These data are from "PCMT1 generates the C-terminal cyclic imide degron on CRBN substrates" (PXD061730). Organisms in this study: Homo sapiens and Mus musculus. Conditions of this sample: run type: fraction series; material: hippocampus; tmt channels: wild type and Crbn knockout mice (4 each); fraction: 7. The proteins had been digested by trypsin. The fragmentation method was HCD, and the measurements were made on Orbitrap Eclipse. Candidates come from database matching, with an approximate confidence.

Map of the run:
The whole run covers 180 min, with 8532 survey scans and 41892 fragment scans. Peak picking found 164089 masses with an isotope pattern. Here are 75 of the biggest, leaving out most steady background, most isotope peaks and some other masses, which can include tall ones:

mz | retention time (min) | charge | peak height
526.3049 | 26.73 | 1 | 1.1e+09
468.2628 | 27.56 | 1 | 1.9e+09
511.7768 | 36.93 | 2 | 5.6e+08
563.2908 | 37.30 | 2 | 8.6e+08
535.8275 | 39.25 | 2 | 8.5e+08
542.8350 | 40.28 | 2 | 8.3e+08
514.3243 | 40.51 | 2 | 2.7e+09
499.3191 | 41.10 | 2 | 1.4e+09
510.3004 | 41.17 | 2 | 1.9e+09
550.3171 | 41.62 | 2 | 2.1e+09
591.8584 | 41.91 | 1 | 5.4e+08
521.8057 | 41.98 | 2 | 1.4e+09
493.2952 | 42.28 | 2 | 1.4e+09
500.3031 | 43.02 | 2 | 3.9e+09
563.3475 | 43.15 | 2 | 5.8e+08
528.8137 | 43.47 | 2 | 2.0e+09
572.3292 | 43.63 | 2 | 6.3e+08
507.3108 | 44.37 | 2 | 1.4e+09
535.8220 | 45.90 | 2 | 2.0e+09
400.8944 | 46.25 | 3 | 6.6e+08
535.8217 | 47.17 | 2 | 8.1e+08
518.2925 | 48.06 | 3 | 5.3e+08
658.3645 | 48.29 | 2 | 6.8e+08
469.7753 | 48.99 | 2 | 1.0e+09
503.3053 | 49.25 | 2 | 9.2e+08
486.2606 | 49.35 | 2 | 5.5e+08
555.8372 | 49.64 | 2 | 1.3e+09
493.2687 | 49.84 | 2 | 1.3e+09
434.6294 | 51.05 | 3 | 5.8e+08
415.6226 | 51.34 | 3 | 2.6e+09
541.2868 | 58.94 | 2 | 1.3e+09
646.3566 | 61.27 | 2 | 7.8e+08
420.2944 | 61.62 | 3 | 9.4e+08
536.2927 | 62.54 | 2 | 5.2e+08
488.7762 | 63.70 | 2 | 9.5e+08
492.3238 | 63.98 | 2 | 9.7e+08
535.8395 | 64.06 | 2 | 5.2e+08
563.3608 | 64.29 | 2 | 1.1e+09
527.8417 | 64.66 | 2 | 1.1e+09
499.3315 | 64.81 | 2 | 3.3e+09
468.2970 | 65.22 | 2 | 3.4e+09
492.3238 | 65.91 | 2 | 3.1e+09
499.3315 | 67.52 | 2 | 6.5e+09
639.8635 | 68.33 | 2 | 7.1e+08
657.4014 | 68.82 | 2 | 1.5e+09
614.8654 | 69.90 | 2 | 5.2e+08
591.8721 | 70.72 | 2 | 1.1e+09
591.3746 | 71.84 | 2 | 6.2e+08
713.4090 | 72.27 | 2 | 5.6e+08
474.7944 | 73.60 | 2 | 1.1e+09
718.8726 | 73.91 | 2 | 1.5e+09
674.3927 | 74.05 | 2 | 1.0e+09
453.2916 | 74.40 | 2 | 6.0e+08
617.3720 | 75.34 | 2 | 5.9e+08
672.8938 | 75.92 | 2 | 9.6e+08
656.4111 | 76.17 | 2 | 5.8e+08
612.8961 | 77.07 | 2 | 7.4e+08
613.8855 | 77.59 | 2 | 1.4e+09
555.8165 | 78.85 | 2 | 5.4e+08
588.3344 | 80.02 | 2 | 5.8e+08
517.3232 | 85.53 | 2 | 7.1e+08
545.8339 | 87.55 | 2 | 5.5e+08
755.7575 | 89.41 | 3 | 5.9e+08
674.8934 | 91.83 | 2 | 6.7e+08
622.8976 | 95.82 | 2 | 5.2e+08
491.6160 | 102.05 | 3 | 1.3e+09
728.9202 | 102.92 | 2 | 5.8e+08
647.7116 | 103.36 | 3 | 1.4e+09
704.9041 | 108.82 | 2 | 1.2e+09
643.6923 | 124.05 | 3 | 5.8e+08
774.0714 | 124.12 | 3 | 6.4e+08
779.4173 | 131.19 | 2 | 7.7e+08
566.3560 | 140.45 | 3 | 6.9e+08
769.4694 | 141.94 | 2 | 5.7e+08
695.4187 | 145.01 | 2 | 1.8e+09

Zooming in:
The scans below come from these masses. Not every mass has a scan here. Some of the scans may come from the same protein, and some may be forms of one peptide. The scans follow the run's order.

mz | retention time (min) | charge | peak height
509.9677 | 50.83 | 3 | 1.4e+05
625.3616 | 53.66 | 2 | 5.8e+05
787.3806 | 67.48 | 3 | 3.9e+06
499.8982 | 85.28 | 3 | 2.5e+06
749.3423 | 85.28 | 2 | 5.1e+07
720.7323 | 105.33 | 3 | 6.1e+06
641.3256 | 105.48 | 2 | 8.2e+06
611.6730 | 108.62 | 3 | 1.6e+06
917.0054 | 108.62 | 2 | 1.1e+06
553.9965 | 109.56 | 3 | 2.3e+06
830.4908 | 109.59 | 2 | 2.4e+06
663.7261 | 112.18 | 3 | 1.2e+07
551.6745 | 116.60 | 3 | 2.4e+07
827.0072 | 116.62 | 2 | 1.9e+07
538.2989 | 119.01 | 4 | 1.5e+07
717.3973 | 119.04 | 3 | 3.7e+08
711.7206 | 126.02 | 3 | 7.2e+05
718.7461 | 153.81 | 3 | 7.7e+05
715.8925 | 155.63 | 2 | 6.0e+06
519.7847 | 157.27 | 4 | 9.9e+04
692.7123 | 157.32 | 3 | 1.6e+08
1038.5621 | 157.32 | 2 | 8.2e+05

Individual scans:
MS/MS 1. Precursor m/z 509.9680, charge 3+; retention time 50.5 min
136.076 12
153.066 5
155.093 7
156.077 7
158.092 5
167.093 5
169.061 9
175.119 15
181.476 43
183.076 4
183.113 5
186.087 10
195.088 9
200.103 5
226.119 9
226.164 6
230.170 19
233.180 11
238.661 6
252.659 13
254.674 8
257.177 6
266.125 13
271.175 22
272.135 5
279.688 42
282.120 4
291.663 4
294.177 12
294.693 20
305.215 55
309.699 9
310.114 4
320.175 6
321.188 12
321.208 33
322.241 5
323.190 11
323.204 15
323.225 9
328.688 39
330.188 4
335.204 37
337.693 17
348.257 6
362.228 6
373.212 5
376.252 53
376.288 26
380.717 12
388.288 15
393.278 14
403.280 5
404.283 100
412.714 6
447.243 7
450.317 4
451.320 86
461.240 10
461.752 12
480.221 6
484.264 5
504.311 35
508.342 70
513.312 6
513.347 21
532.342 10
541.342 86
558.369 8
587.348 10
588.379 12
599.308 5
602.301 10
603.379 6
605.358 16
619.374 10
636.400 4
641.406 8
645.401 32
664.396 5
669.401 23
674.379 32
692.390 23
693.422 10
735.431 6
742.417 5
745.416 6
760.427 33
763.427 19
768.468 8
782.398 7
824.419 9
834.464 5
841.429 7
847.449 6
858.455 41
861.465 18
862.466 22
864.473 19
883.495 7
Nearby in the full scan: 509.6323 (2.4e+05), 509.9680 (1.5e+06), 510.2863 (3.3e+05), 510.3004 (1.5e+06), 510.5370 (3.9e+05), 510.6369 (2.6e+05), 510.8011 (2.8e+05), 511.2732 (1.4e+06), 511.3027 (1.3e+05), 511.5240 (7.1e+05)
Assigned peaks:
| m/z | ion |
|---|---|
| 404.283 | b1 |
| 451.320 | y1 |
| 541.342 | b2 |
| 305.215 | cleaved tag |
| 335.204 | b3(2+) |
| 760.427 | y4 |
| 645.401 | y3 |
| 376.288 | a1 |
| 669.401 | b3 |
| 271.175 | b2(2+) |
| 513.347 | a2 |
| 294.693 | y2(2+) |
| 323.204 | y3(2+) |
| 588.379 | y2 |
| 461.752 | b6-18(2+) |
| 380.717 | y4(2+) |
| 641.406 | a3 |
| 768.468 | b4 |
| 883.495 | b5 |
| 226.164 | y1(2+) |
| 480.221 | int HQVN[+0.9840] |
| 742.417 | y4-18 |
| 310.114 | int N[+0.9840]GH |
Likeliest peptide: [+304.2071]-VHQVN[+0.9840]GHK[+304.2071] - confident
Source protein: Protein kinase C epsilon type (Prkce, P16054) (or a close relative)

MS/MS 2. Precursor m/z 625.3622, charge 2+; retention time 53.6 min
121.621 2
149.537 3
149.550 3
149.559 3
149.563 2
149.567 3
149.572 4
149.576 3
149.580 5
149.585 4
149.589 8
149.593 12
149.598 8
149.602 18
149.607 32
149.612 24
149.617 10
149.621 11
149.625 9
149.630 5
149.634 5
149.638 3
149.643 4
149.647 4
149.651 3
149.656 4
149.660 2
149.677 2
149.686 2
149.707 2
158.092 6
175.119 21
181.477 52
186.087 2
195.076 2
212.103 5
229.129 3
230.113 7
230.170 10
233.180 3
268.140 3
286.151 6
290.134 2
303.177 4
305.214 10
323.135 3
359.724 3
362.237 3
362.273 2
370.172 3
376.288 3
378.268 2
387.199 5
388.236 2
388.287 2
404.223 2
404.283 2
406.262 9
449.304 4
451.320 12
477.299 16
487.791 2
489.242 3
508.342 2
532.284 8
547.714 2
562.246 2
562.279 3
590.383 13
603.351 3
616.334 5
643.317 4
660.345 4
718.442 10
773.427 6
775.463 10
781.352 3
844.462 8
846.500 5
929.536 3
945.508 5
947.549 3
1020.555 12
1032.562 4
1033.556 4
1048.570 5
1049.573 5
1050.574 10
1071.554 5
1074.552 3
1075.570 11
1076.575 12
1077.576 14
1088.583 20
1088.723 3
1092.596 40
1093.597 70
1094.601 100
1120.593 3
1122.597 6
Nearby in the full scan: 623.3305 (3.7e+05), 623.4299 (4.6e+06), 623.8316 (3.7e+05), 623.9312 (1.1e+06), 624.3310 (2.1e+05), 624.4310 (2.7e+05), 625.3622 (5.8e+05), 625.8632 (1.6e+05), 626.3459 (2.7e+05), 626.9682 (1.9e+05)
Assigned peaks:
| m/z | ion |
|---|---|
| 175.119 | y1 |
| 477.299 | b2 |
| 590.383 | b3 |
| 775.463 | b5 |
| 305.214 | cleaved tag |
| 718.442 | b4 |
| 406.262 | b1 |
| 532.284 | y5 |
| 844.462 | y8 |
| 158.092 | y1-17 |
| 286.151 | y2-17 |
| 773.427 | y7 |
| 387.199 | y3-17 |
| 846.500 | b6 |
| 643.317 | y6-17 |
| 303.177 | y2 |
| 660.345 | y6 |
| 449.304 | a2 |
| 947.549 | b7 |
| 929.536 | b7-18 |
| 229.129 | y4-18(2+) |
| 378.268 | a1 |
| 404.223 | y3 |
Likeliest peptide: [+304.2071]-TALQGATQR - confident
Source protein: Ras-GEF domain-containing family member 1A (RASGEF1A, Q8N9B8, Homo sapiens)

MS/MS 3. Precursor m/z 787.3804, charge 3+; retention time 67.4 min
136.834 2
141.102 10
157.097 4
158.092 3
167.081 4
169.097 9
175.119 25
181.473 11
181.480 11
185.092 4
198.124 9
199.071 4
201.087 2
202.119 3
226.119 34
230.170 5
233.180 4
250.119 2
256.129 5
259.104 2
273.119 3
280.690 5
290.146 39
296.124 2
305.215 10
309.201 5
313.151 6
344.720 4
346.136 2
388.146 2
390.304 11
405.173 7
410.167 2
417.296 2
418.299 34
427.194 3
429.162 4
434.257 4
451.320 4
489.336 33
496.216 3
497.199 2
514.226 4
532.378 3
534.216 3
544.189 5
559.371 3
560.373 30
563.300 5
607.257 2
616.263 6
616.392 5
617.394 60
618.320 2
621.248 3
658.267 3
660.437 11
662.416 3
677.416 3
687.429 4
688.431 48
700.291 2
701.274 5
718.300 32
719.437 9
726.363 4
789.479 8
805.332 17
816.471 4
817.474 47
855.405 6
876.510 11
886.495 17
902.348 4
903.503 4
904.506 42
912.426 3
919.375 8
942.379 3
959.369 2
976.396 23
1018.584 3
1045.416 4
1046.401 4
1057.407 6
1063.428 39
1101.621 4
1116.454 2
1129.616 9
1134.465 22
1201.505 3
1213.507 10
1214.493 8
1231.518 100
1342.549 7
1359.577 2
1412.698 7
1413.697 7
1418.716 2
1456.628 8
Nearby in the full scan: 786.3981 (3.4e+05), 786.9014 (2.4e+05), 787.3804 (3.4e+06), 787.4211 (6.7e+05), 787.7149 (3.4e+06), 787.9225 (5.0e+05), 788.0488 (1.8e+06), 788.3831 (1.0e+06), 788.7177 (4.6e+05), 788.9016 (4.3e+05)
Assigned peaks:
| m/z | ion |
|---|---|
| 1231.518 | y12 |
| 617.394 | b4 |
| 688.431 | b5 |
| 817.474 | b6 |
| 904.506 | b7 |
| 290.146 | y2 |
| 1063.428 | y10 |
| 226.119 | int PQ |
| 418.299 | b1 |
| 489.336 | b2 |
| 718.300 | y6 |
| 560.373 | b3 |
| 175.119 | y1 |
| 976.396 | y9 |
| 1134.465 | y11 |
| 805.332 | y7 |
| 886.495 | b7-18 |
| 660.437 | a5 |
| 390.304 | a1 |
| 876.510 | a7 |
| 1213.507 | y12-18 |
| 141.102 | int PA-28 |
| 305.215 | cleaved tag |
| 1129.616 | b9 |
| 198.124 | int PQ-28 |
| 169.097 | int PA |
| 919.375 | y8 |
| 1456.628 | y14 |
| 789.479 | a6 |
| 1214.493 | y12-17 |
| 1342.549 | y13-17 |
| 405.173 | y3 |
| 313.151 | int SPQ |
| 616.263 | y12(2+) |
| 701.274 | y6-17 |
| 256.129 | int PAS |
| 544.189 | int PSEDD |
| 185.092 | int SP |
| 157.097 | int SP-28 |
| 1046.401 | y10-17 |
| 514.226 | int PASGNS |
| 1101.621 | a9 |
| 429.162 | int PSED |
| 1045.416 | y10-18 |
| 902.348 | y8-17 |
| 167.081 | int SP-18 |
| 621.248 | y5 |
| 427.194 | int PASGN |
| 532.378 | a3 |
| 273.119 | y2-17 |
| 158.092 | y1-17 |
| 534.216 | y4 |
| 259.104 | int SGN |
| 607.257 | y12-18(2+) |
| 959.369 | y9-17 |
| 201.087 | int AE |
| 700.291 | y6-18 |
| 346.136 | int SGNS |
| 388.146 | y3-17 |
| 1359.577 | y13 |
| 1116.454 | y11-18 |
Likeliest peptide: [+304.2071]-LAAGAESPQPASGNSPSEDDR - confident
Source protein: Protein kinase C epsilon type (Prkce, P16054)

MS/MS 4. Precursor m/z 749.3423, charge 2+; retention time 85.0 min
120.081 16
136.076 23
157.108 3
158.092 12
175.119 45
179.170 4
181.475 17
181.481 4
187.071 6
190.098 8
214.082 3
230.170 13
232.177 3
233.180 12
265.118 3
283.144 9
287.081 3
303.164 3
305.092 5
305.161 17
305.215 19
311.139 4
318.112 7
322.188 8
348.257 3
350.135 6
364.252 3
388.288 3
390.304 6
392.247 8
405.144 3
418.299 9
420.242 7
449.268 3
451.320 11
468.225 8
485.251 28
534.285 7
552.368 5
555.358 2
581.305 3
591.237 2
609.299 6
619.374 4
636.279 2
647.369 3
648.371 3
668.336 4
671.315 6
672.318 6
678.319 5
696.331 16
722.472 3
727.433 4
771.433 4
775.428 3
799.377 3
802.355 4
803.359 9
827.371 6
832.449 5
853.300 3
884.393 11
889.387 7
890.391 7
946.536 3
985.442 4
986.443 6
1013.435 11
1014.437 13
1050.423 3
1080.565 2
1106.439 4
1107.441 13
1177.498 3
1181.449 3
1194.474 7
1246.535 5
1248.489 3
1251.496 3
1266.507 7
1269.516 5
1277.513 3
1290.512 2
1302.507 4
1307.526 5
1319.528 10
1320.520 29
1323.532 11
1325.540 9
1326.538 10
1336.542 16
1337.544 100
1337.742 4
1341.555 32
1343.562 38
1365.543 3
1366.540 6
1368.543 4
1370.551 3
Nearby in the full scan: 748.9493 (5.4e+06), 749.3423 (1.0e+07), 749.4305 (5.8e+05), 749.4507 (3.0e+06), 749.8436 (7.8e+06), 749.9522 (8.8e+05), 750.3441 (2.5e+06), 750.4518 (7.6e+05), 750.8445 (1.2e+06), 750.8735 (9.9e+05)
Assigned peaks:
| m/z | ion |
|---|---|
| 175.119 | y1 |
| 485.251 | y3 |
| 136.076 | imm(Y) |
| 305.215 | cleaved tag |
| 305.161 | y2-17 |
| 120.081 | imm(F) |
| 696.331 | b4 |
| 1014.437 | b7+i |
| 158.092 | y1-17 |
| 884.393 | b6 |
| 1013.435 | b7 |
| 468.225 | y3-17 |
| 392.247 | b1 |
| 322.188 | y2 |
| 890.391 | y7+i |
| 318.112 | int MGE |
| 889.387 | y7 |
| 671.315 | y5 |
| 609.299 | b3 |
| 827.371 | b5 |
| 350.135 | int GEY |
| 678.319 | b4-18 |
| 305.092 | int GC[+57.0215]S |
| 985.442 | a7 |
| 802.355 | y6 |
| 668.336 | a4 |
| 1106.439 | y9 |
| 287.081 | int GC[+57.0215]S-18 |
| 581.305 | a3 |
| 405.144 | int SMGE |
| 799.377 | a5 |
| 364.252 | a1 |
| 449.268 | b2 |
| 157.108 | y1-18 |
Likeliest peptide: [+304.2071]-SGC[+57.0215]SMGEYFR - confident
Source protein: ATP synthase F(1) complex subunit alpha, mitochondrial (Atp5f1a, Q03265)

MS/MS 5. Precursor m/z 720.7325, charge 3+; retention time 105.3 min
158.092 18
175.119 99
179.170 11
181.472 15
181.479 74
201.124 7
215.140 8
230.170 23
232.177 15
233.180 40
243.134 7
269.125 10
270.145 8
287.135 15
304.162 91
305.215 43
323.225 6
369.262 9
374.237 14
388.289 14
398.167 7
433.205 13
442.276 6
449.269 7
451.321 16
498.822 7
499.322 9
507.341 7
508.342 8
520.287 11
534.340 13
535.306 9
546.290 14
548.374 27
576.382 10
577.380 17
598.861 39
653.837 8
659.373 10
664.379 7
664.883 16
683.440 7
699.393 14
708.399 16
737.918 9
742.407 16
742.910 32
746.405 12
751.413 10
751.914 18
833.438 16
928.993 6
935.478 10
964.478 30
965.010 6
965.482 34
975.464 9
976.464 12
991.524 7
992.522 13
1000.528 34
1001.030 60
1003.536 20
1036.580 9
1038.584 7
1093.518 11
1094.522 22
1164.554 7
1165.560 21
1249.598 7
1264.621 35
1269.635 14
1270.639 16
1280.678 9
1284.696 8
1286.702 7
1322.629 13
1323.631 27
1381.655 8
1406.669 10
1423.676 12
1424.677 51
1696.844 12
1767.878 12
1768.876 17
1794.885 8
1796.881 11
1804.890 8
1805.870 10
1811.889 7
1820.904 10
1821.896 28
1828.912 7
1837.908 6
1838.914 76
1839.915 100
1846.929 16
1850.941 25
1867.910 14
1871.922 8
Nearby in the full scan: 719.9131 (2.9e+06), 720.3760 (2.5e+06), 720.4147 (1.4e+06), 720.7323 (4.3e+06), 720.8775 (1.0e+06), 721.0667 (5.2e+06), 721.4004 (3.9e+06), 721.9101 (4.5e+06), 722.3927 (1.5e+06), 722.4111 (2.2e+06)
Assigned peaks:
| m/z | ion |
|---|---|
| 175.119 | y1 |
| 304.162 | y2 |
| 305.215 | cleaved tag |
| 598.861 | b6(2+) |
| 965.482 | y8+i |
| 964.478 | y8 |
| 158.092 | y1-17 |
| 833.438 | y7 |
| 742.407 | b9-18(2+) |
| 287.135 | y2-17 |
| 546.290 | y4 |
| 433.205 | y3 |
| 534.340 | b5(2+) |
| 1322.629 | y12 |
| 746.405 | y6 |
| 1423.676 | y13 |
| 1093.518 | y9 |
| 659.373 | y5 |
| 751.413 | b9(2+) |
| 369.262 | b1(2+) |
| 664.379 | b7(2+) |
| 1164.554 | y10 |
| 498.822 | b4(2+) |
Likeliest peptide: [+304.2071]-K[+304.2071]TGTAEMSSILEER - confident
Source protein: ATP synthase F(1) complex subunit alpha, mitochondrial (Atp5f1a, Q03265)

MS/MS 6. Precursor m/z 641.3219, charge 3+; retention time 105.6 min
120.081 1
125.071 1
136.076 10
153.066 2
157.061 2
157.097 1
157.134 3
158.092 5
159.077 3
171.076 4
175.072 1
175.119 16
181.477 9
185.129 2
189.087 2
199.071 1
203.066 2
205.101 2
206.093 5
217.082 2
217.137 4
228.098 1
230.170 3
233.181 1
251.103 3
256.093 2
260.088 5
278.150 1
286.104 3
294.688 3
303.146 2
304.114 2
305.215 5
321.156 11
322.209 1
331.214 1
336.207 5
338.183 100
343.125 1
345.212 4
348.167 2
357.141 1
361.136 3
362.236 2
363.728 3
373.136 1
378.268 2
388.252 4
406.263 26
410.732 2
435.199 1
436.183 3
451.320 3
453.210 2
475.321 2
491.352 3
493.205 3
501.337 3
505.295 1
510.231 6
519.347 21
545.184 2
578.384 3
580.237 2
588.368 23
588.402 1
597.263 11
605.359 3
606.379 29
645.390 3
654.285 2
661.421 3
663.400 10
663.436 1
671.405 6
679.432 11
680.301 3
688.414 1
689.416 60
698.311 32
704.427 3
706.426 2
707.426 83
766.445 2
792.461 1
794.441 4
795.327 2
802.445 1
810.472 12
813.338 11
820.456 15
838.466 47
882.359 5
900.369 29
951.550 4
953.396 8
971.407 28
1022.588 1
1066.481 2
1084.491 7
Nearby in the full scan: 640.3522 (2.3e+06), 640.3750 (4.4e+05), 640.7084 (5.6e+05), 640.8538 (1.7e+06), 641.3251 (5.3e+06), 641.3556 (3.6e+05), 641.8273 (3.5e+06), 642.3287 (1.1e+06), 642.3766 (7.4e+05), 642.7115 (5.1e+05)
Assigned peaks:
| m/z | ion |
|---|---|
| 338.183 | y2 |
| 707.426 | b4 |
| 689.416 | b4-18 |
| 838.466 | b5 |
| 698.311 | y6 |
| 900.369 | y8 |
| 606.379 | b3 |
| 971.407 | y9 |
| 406.263 | b1 |
| 588.368 | b3-18 |
| 519.347 | b2 |
| 175.119 | y1 |
| 820.456 | b5-18 |
| 810.472 | a5 |
| 679.432 | a4 |
| 321.156 | y2-17 |
| 813.338 | y7 |
| 597.263 | y5 |
| 136.076 | imm(Y) |
| 953.396 | y9-18 |
| 1084.491 | y10 |
| 510.231 | y4 |
| 158.092 | y1-17 |
| 882.359 | y8-18 |
| 260.088 | int SGD |
| 305.215 | cleaved tag |
| 951.550 | b6 |
| 171.076 | int ST-18 |
| 680.301 | y6-18 |
| 286.104 | int SDT-18 |
| 501.337 | b2-18 |
| 361.136 | int DTSG |
| 491.352 | a2 |
| 157.134 | int IA-28 |
| 493.205 | y4-17 |
| 159.077 | int AS |
| 578.384 | a3 |
| 436.183 | y3-17 |
| 795.327 | y7-18 |
| 203.066 | int SD |
| 189.087 | int ST |
| 217.082 | int DT |
| 378.268 | a1 |
| 304.114 | int SDT |
| 1066.481 | y10-18 |
| 453.210 | y3 |
| 185.129 | int IA |
| 580.237 | y5-17 |
| 199.071 | int DT-18 |
| 1022.588 | b7 |
| 175.072 | int SD-28 |
| 435.199 | y3-18 |
Likeliest peptide: [+304.2071]-TLSTMIASDTSGDYR - confident
Source protein: Annexin A7 (Anxa7, Q07076)

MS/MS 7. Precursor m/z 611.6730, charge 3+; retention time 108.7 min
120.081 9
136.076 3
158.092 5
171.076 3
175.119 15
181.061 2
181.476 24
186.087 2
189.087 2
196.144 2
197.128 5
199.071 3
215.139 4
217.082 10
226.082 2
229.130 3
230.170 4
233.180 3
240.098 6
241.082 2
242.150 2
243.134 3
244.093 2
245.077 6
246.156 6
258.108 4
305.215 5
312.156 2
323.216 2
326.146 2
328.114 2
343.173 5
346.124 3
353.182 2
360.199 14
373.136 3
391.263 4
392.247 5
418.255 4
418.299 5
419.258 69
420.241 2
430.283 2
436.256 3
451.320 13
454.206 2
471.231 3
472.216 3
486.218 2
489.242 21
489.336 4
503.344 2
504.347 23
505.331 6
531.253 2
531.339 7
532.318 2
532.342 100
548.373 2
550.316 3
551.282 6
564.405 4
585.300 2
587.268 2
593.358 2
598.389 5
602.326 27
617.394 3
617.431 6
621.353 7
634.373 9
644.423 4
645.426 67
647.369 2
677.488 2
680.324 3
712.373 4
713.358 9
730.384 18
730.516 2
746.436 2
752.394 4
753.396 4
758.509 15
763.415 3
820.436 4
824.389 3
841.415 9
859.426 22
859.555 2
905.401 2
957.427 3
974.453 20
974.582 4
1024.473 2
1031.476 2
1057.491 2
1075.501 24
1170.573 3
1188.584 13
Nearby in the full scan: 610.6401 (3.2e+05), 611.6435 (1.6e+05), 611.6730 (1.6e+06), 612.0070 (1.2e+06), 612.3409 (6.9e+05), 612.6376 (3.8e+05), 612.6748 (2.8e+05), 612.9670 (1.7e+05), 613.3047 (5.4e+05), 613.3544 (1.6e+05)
Assigned peaks:
| m/z | ion |
|---|---|
| 532.342 | b2 |
| 419.258 | b1 |
| 645.426 | b3 |
| 602.326 | y5 |
| 1075.501 | y9 |
| 504.347 | a2 |
| 859.426 | y7 |
| 489.242 | y4 |
| 974.453 | y8 |
| 730.384 | y6 |
| 175.119 | y1 |
| 758.509 | b4 |
| 360.199 | y3 |
| 1188.584 | y10 |
| 217.082 | int TN[+0.9840] |
| 841.415 | y7-18 |
| 713.358 | y6-17 |
| 617.431 | a3 |
| 246.156 | y2 |
| 245.077 | int N[+0.9840]E |
| 240.098 | int EQ-18 |
| 305.215 | cleaved tag |
| 343.173 | y3-17 |
| 197.128 | int LT-18 |
| 158.092 | y1-17 |
| 215.139 | int LT |
| 974.582 | b6 |
| 391.263 | a1 |
| 712.373 | y6-18 |
| 258.108 | int EQ |
| 472.216 | y4-17 |
| 229.130 | y2-17 |
| 243.134 | int LE |
| 373.136 | int N[+0.9840]EQ |
| 471.231 | y4-18 |
| 346.124 | int TN[+0.9840]E |
| 1170.573 | y10-18 |
| 199.071 | int TN[+0.9840]-18 |
| 957.427 | y8-17 |
| 189.087 | int TN[+0.9840]-28 |
| 186.087 | int NA |
| 730.516 | a4 |
| 226.082 | int EN-18 |
| 244.093 | int EN |
| 242.150 | int QL |
| 859.555 | b5 |
| 486.218 | int N[+0.9840]EQL |
| 1057.491 | y9-18 |
| 585.300 | y5-17 |
| 328.114 | int TN[+0.9840]E-18 |
Likeliest peptide: [+304.2071]-NILLTN[+0.9840]EQLENAR - confident
Source protein: Sideroflexin-1 (Sfxn1, Q99JR1)

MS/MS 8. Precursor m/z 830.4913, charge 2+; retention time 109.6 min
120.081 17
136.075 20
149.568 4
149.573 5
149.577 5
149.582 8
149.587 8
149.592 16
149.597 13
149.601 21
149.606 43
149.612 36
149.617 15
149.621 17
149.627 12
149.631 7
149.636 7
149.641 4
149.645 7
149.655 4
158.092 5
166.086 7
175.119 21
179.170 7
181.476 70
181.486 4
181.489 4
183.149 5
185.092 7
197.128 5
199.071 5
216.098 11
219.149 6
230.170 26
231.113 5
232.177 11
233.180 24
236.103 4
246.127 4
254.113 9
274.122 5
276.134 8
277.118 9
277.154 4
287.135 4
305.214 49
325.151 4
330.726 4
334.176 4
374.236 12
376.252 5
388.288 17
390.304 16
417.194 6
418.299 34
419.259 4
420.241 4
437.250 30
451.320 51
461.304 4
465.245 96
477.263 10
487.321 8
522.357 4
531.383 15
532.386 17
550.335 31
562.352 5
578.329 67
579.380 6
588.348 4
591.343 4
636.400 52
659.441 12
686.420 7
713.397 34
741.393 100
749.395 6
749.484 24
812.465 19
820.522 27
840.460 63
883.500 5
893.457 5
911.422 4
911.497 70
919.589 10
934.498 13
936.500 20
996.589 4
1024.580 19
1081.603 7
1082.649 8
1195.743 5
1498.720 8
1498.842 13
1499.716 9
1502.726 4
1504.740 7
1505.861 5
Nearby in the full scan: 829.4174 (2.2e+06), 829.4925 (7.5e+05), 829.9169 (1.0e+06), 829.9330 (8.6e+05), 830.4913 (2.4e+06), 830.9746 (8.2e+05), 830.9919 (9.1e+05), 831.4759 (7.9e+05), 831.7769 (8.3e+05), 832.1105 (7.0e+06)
Assigned peaks:
| m/z | ion |
|---|---|
| 741.393 | b3 |
| 465.245 | b1 |
| 911.497 | b5 |
| 578.329 | b2 |
| 840.460 | b4 |
| 636.400 | y3 |
| 451.320 | y1 |
| 305.214 | cleaved tag |
| 713.397 | a3 |
| 550.335 | a2 |
| 437.250 | a1 |
| 820.522 | y5 |
| 749.484 | y4 |
| 136.075 | imm(Y) |
| 1024.580 | b6 |
| 812.465 | a4 |
| 919.589 | y6 |
| 1082.649 | y7 |
| 1081.603 | b7 |
| 579.380 | y2 |
| 883.500 | a5 |
| 1195.743 | y8 |
| 562.352 | y2-17 |
| 996.589 | a6 |
| 277.154 | int IY |
| 334.176 | int YVA |
Likeliest peptide: [+304.2071]-C[+57.0215]IYVAIGQK[+304.2071] - confident
Source protein: ATP synthase F(1) complex subunit alpha, mitochondrial (Atp5f1a, Q03265)

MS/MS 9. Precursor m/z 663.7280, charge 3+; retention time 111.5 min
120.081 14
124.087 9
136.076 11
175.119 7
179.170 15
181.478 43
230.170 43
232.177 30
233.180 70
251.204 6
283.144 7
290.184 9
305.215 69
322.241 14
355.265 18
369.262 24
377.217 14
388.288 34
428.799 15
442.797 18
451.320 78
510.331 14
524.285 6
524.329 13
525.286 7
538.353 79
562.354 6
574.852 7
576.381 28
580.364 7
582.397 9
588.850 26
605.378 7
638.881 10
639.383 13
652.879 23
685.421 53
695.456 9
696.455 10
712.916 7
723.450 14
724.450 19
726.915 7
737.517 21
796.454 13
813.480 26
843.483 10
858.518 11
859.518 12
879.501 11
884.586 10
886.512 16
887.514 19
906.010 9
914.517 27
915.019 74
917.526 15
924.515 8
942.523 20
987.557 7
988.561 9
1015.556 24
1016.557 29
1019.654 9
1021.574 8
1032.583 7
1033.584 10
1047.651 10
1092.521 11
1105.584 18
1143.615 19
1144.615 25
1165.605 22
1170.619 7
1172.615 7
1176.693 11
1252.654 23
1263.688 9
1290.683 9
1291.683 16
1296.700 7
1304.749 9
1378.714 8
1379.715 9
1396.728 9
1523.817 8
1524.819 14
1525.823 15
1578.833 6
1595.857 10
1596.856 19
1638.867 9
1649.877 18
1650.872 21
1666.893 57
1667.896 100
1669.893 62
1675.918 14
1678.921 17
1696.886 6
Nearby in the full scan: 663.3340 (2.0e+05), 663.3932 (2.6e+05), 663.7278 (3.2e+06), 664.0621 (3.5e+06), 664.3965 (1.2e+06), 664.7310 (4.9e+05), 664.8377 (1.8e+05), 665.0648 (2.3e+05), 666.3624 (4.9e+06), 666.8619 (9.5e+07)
Assigned peaks:
| m/z | ion |
|---|---|
| 538.353 | y2 |
| 451.320 | y1 |
| 305.215 | cleaved tag |
| 685.421 | y3 |
| 588.850 | b4(2+) |
| 813.480 | y4 |
| 369.262 | b1(2+) |
| 1252.654 | y7 |
| 652.879 | b5(2+) |
| 737.517 | b1 |
| 942.523 | y5 |
| 1105.584 | y6 |
| 442.797 | b2(2+) |
| 120.081 | imm(F) |
| 524.329 | b3(2+) |
| 796.454 | y4-17 |
| 136.076 | imm(Y) |
| 1176.693 | b4 |
| 884.586 | b2 |
| 1047.651 | b3 |
| 1304.749 | b5 |
| 1019.654 | a3 |
| 924.515 | y5-18 |
Likeliest peptide: [+304.2071]-K[+304.2071]FYEQFSK[+304.2071] - confident
Source protein: Heat shock protein HSP 90-alpha (Hsp90aa1, P07901)

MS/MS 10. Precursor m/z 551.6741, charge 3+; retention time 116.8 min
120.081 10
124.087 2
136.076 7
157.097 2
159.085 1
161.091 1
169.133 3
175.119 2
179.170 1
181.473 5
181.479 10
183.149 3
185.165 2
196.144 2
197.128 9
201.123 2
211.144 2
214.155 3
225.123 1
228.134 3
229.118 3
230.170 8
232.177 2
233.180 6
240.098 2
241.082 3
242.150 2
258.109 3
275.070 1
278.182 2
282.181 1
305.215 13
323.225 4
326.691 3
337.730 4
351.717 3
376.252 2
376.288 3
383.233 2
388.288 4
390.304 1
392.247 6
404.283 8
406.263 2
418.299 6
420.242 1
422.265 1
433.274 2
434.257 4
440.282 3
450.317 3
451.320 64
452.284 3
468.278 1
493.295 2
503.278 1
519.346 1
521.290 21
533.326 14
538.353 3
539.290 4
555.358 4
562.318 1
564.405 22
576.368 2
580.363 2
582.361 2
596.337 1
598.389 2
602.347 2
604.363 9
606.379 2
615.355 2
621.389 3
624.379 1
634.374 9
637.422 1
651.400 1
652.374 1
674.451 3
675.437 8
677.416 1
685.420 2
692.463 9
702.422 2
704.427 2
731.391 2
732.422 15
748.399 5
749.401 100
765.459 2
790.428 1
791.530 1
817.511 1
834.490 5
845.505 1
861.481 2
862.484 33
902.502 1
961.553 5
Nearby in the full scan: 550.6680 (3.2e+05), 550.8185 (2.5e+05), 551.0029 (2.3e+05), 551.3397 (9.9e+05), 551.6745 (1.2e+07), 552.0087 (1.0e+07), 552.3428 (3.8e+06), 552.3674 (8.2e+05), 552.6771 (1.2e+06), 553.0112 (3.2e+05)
Assigned peaks:
| m/z | ion |
|---|---|
| 749.401 | b4 |
| 451.320 | y1 |
| 862.484 | b5 |
| 564.405 | y2 |
| 521.290 | b2 |
| 305.215 | cleaved tag |
| 634.374 | b3 |
| 692.463 | y3 |
| 675.437 | y3-17 |
| 392.247 | b1 |
| 834.490 | a5 |
| 961.553 | b6 |
| 228.134 | int VQ |
| 229.118 | int ID |
| 214.155 | int QI-28 |
| 674.451 | y3-18 |
| 201.123 | int ID-28 |
| 493.295 | a2 |
| 242.150 | int QI |
| 731.391 | b4-18 |
| 606.379 | a3 |
| 791.530 | y4 |
| 503.278 | b2-18 |
Likeliest peptide: [+304.2071]-SEIDLVQIK[+304.2071] - confident
Source protein: Annexin A7 (Anxa7, Q07076)

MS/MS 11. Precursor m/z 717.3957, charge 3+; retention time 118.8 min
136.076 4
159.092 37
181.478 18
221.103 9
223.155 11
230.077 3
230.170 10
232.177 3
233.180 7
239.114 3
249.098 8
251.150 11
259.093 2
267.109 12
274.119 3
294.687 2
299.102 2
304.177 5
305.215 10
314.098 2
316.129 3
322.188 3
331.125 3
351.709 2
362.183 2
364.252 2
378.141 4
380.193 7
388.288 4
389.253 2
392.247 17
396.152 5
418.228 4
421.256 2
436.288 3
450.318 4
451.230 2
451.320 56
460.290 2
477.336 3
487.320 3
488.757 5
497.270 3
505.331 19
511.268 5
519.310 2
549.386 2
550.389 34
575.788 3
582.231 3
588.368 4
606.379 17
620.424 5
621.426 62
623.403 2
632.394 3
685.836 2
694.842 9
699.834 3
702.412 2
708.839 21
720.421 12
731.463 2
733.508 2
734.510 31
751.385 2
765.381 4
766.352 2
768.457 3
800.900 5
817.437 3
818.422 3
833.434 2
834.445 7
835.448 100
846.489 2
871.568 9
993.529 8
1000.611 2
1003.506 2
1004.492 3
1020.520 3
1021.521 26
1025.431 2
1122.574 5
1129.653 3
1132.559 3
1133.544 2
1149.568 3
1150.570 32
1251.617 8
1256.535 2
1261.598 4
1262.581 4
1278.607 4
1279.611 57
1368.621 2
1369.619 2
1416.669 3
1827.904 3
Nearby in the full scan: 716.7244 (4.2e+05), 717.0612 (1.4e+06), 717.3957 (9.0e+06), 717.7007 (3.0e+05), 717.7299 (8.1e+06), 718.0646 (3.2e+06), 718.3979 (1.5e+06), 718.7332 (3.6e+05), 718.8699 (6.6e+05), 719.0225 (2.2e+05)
Assigned peaks:
| m/z | ion |
|---|---|
| 835.448 | b5 |
| 621.426 | y3 |
| 1279.611 | b8 |
| 451.320 | y1 |
| 159.092 | imm(W) |
| 550.389 | y2 |
| 1150.570 | b7 |
| 734.510 | y4 |
| 1021.521 | b6 |
| 708.839 | b9(2+) |
| 505.331 | b2 |
| 606.379 | b3 |
| 392.247 | b1 |
| 720.421 | b4 |
| 267.109 | int EH |
| 251.150 | int HL |
| 223.155 | int HL-28 |
| 305.215 | cleaved tag |
| 871.568 | y5 |
| 993.529 | a6 |
| 249.098 | int EH-18 |
| 1251.617 | a8 |
| 380.193 | int EHL |
| 800.900 | b11(2+) |
| 1122.574 | a7 |
| 396.152 | int EEH |
| 765.381 | b10(2+) |
| 588.368 | b3-18 |
| 1262.581 | b8-17 |
| 1261.598 | b8-18 |
| 378.141 | int EEH-18 |
| 817.437 | b5-18 |
| 699.834 | b9-18(2+) |
| 477.336 | a2 |
| 322.188 | int HLA |
| 331.125 | int TND |
| 487.320 | b2-18 |
| 1129.653 | y7 |
| 1132.559 | b7-18 |
| 436.288 | y5(2+) |
| 316.129 | int WE |
| 582.231 | int WEEH |
| 239.114 | int EH-28 |
| 230.077 | int ND |
| 818.422 | b5-17 |
| 1004.492 | b6-17 |
| 1416.669 | b9 |
| 1000.611 | y6 |
| 451.230 | int EHLA |
| 362.183 | int EHL-18 |
| 1133.544 | b7-17 |
| 702.412 | b4-18 |
| 259.093 | int EE |
| 364.252 | a1 |
| 421.256 | int HLAV |
Likeliest peptide: [+304.2071]-SLTNDWEEHLAVK[+304.2071] - confident
Source protein: Heat shock protein HSP 90-alpha (Hsp90aa1, P07901)

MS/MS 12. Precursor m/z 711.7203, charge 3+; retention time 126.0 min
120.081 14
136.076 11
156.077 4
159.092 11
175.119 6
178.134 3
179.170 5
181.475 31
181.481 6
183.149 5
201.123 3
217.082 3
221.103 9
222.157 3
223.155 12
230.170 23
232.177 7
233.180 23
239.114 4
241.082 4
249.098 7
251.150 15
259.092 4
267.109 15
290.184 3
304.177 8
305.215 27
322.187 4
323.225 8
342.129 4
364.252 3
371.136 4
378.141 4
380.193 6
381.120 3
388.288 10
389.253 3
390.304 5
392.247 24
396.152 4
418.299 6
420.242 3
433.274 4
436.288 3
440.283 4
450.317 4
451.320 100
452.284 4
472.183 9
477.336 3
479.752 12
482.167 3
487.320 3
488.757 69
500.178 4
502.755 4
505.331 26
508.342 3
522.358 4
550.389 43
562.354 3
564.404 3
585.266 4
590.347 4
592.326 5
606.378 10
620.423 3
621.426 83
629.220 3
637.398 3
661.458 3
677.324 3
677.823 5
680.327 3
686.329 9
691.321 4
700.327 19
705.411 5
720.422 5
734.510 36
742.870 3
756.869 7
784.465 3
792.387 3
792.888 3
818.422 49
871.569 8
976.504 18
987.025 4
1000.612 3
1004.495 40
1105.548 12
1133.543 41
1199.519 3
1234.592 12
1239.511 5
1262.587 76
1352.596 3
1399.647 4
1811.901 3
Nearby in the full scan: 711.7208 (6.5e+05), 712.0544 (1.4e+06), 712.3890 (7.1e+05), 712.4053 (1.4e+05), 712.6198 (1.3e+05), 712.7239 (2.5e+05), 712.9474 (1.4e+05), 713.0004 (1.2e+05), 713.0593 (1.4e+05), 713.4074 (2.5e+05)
Assigned peaks:
| m/z | ion |
|---|---|
| 451.320 | y1 |
| 621.426 | y3 |
| 1262.587 | b8 |
| 818.422 | b5 |
| 550.389 | y2 |
| 1133.543 | b7 |
| 1004.495 | b6 |
| 734.510 | y4 |
| 305.215 | cleaved tag |
| 505.331 | b2 |
| 392.247 | b1 |
| 700.327 | b9(2+) |
| 976.504 | a6 |
| 251.150 | int HL |
| 267.109 | int EH |
| 1105.548 | a7 |
| 1234.592 | a8 |
| 223.155 | int HL-28 |
| 159.092 | imm(W) |
| 606.378 | b3 |
| 871.569 | y5 |
| 756.869 | b10(2+) |
| 249.098 | int EH-18 |
| 380.193 | int EHL |
| 500.178 | int TN[-17.0265]DW |
| 396.152 | int EEH |
| 322.187 | int HLA |
| 1399.647 | b9 |
| 241.082 | int EE-18 |
| 239.114 | int EH-28 |
| 259.092 | int EE |
| 378.141 | int EEH-18 |
| 691.321 | b9-18(2+) |
| 792.888 | b11(2+)+i |
| 436.288 | y5(2+) |
| 1000.612 | y6 |
| 477.336 | a2 |
| 487.320 | b2-18 |
| 364.252 | a1 |
| 792.387 | b11(2+) |
Likeliest peptide: [+304.2071]-SLTN[-17.0265]DWEEHLAVK[+304.2071] - tentative
Source protein: Heat shock protein HSP 90-alpha (Hsp90aa1, P07901), if the peptide is right

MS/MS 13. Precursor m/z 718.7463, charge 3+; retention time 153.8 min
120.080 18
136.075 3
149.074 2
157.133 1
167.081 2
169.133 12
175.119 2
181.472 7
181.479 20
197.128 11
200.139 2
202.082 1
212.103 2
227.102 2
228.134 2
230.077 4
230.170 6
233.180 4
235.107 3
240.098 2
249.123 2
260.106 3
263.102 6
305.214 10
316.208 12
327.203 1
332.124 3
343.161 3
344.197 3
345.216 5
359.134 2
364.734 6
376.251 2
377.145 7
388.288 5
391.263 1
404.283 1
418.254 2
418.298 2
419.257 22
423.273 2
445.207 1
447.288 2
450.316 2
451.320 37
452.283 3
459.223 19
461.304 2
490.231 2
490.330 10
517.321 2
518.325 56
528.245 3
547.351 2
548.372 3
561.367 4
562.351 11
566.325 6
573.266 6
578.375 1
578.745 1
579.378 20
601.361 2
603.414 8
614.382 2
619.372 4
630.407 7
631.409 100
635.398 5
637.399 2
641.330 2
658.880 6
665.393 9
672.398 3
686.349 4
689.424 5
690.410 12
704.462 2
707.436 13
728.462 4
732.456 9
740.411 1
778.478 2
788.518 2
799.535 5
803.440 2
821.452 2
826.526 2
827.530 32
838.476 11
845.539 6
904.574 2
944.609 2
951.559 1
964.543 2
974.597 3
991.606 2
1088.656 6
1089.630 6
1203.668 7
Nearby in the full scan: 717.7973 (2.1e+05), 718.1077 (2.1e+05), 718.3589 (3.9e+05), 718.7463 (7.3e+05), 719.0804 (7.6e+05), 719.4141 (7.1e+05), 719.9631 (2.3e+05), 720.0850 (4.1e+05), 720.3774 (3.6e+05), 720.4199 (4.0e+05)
Assigned peaks:
| m/z | ion |
|---|---|
| 631.409 | b3 |
| 518.325 | b2 |
| 451.320 | y1 |
| 827.530 | b5 |
| 419.257 | b1 |
| 579.378 | y2 |
| 459.223 | int PVFD |
| 120.080 | imm(F) |
| 707.436 | y3 |
| 169.133 | int PV-28 |
| 690.410 | y3-17 |
| 197.128 | int PV |
| 562.351 | y2-17 |
| 838.476 | y4 |
| 490.330 | a2 |
| 305.214 | cleaved tag |
| 603.414 | a3 |
| 1203.668 | b8 |
| 377.145 | int FDN |
| 573.266 | int PVFDN |
| 1089.630 | b7 |
| 263.102 | int FD |
| 799.535 | a5 |
| 689.424 | y3-18 |
| 728.462 | b4 |
| 230.077 | int DN |
| 686.349 | int PVFDNL |
| 561.367 | y2-18 |
| 343.161 | int DNL |
| 260.106 | int MQ |
| 344.197 | int PVF |
| 974.597 | b6 |
| 235.107 | int FD-28 |
| 821.452 | y4-17 |
| 228.134 | int NL |
| 490.231 | int FDNL |
| 200.139 | int NL-28 |
| 614.382 | b3-17 |
| 951.559 | y5 |
| 202.082 | int DN-28 |
| 391.263 | a1 |
Likeliest peptide: [+304.2071]-NVLPVFDNLMQQK[+304.2071] - confident
Source protein: Cathepsin D (Ctsd, P18242)

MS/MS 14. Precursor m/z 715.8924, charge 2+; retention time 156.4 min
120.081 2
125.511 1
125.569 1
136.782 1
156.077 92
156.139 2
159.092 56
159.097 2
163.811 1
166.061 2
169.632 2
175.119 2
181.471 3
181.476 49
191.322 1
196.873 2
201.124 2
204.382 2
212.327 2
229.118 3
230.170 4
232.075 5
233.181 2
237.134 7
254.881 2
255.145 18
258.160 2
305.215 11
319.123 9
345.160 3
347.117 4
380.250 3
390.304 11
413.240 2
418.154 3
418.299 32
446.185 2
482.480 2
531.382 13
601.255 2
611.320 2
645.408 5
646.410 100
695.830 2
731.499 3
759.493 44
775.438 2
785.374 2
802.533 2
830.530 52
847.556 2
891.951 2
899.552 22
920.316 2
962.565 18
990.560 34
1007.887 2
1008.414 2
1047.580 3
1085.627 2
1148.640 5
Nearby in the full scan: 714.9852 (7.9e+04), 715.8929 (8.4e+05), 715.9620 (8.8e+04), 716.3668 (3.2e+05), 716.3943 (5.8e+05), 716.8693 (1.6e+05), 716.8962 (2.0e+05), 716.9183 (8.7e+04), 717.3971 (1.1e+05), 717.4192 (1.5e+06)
Assigned peaks:
| m/z | ion |
|---|---|
| 646.410 | b3 |
| 156.077 | y1 |
| 159.092 | imm(W) |
| 830.530 | b5 |
| 759.493 | b4 |
| 990.560 | b6 |
| 418.299 | b1 |
| 255.145 | y2 |
| 962.565 | a6 |
| 531.382 | b2 |
| 390.304 | a1 |
| 305.215 | cleaved tag |
| 319.123 | int C[+57.0215]W-28 |
| 237.134 | y2-18 |
| 232.075 | int AC[+57.0215] |
| 347.117 | int C[+57.0215]W |
| 731.499 | a4 |
| 229.118 | int LD |
| 418.154 | int AC[+57.0215]W |
| 345.160 | int IAC[+57.0215] |
| 201.124 | int LD-28 |
| 446.185 | int C[+57.0215]WV |
| 802.533 | a5 |
| 601.255 | y4 |
| 785.374 | y6 |
| 413.240 | int LDIA |
Likeliest peptide: [+304.2071]-ILDIAC[+57.0215]WVH - confident
Source protein: Cathepsin D (Ctsd, P18242)

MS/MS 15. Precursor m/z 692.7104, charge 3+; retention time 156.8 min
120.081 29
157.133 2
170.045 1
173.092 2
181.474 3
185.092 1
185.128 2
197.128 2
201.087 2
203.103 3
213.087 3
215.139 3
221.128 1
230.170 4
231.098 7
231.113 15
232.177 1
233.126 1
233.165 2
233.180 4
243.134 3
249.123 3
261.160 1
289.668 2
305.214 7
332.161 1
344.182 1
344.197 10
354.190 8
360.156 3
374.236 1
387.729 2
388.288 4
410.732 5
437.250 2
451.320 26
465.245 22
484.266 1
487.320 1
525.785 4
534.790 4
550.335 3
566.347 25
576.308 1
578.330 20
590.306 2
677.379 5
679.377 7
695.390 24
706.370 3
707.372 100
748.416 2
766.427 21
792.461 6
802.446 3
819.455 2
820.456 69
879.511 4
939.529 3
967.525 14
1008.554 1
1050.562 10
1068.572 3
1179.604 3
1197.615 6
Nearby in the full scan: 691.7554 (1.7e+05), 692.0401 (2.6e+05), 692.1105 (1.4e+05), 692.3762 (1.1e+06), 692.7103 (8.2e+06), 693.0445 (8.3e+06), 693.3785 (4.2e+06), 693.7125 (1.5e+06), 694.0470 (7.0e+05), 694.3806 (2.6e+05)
Assigned peaks:
| m/z | ion |
|---|---|
| 707.372 | b3 |
| 820.456 | b4 |
| 120.081 | imm(F) |
| 451.320 | y1 |
| 566.347 | y2 |
| 695.390 | y3 |
| 465.245 | b1 |
| 766.427 | y4 |
| 578.330 | b2 |
| 231.113 | int FT-18 |
| 967.525 | b5 |
| 1050.562 | b6-18 |
| 231.098 | int TE |
| 679.377 | a3 |
| 305.214 | cleaved tag |
| 1197.615 | b7 |
| 792.461 | a4 |
| 677.379 | y3-18 |
| 879.511 | y5 |
| 243.134 | int LE |
| 1068.572 | b6 |
| 550.335 | a2 |
| 939.529 | a5 |
| 1179.604 | b7-18 |
| 249.123 | int FT |
| 215.139 | int LE-28 |
| 213.087 | int TE-18 |
| 203.103 | int TE-28 |
| 802.446 | b4-18 |
| 233.165 | int LF-28 |
| 201.087 | int AE |
| 437.250 | a1 |
| 185.128 | int LA |
| 157.133 | int LA-28 |
| 173.092 | int AE-28 |
| 748.416 | y4-18 |
| 344.182 | int TEL |
| 221.128 | int FT-28 |
| 1008.554 | y6 |
| 261.160 | int LF |
Likeliest peptide: [+304.2071]-C[+57.0215]LELFTELAEDK[+304.2071] - confident
Source protein: Heat shock protein HSP 90-alpha (Hsp90aa1, P07901)

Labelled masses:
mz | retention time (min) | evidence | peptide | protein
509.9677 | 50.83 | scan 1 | [+304.2071]-VHQVN[+0.9840]GHK[+304.2071] | Prkce (or a close relative)
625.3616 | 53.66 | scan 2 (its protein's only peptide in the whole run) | [+304.2071]-TALQGATQR | RASGEF1A (rests on one peptide)
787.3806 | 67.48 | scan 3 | [+304.2071]-LAAGAESPQPASGNSPSEDDR | Prkce
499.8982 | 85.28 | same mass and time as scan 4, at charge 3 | [+304.2071]-SGC[+57.0215]SMGEYFR | Atp5f1a
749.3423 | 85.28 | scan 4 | [+304.2071]-SGC[+57.0215]SMGEYFR | Atp5f1a
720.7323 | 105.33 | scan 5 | [+304.2071]-K[+304.2071]TGTAEMSSILEER | Atp5f1a
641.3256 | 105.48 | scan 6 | [+304.2071]-TLSTMIASDTSGDYR | Anxa7
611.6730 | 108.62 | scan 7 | [+304.2071]-NILLTN[+0.9840]EQLENAR | Sfxn1
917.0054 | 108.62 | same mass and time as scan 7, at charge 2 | [+304.2071]-NILLTN[+0.9840]EQLENAR | Sfxn1
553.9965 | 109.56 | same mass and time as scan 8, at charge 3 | [+304.2071]-C[+57.0215]IYVAIGQK[+304.2071] | Atp5f1a
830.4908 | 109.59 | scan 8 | [+304.2071]-C[+57.0215]IYVAIGQK[+304.2071] | Atp5f1a
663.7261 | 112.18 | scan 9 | [+304.2071]-K[+304.2071]FYEQFSK[+304.2071] | Hsp90aa1
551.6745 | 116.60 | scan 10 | [+304.2071]-SEIDLVQIK[+304.2071] | Anxa7
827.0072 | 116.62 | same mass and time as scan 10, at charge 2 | [+304.2071]-SEIDLVQIK[+304.2071] | Anxa7
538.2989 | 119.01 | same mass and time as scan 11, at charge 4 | [+304.2071]-SLTNDWEEHLAVK[+304.2071] | Hsp90aa1
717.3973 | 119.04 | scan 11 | [+304.2071]-SLTNDWEEHLAVK[+304.2071] | Hsp90aa1
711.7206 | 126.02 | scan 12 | [+304.2071]-SLTN[-17.0265]DWEEHLAVK[+304.2071] (only a guess) | Hsp90aa1, if the peptide is right
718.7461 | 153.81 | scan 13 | [+304.2071]-NVLPVFDNLMQQK[+304.2071] | Ctsd
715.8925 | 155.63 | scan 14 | [+304.2071]-ILDIAC[+57.0215]WVH | Ctsd
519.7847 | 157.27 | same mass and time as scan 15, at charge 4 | [+304.2071]-C[+57.0215]LELFTELAEDK[+304.2071] | Hsp90aa1
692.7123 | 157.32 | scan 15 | [+304.2071]-C[+57.0215]LELFTELAEDK[+304.2071] | Hsp90aa1
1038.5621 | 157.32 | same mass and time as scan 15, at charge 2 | [+304.2071]-C[+57.0215]LELFTELAEDK[+304.2071] | Hsp90aa1

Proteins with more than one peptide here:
- Scans 1 and 3: 2 peptides of Protein kinase C epsilon type (Prkce, P16054). These scans cover residues 164-171 and 323-343 of its 737 residues. 1 of the peptides could also come from a close relative.
- Scans 4, 5 and 8: 3 peptides of ATP synthase F(1) complex subunit alpha, mitochondrial (Atp5f1a, Q03265). These scans cover residues 45-58, 244-252 and 292-301 of its 553 residues.
- Scans 6 and 10: 2 peptides of Annexin A7 (Anxa7, Q07076). These scans cover residues 422-430 and 440-454 of its 463 residues.
- Scans 9, 11 and 15: 3 peptides of Heat shock protein HSP 90-alpha (Hsp90aa1, P07901). These scans cover residues 316-328, 421-432 and 437-444 of its 733 residues. Scan 12 may belong here too.
- Scans 13 and 14: 2 peptides of Cathepsin D (Ctsd, P18242). These scans cover residues 112-120 and 208-220 of its 410 residues.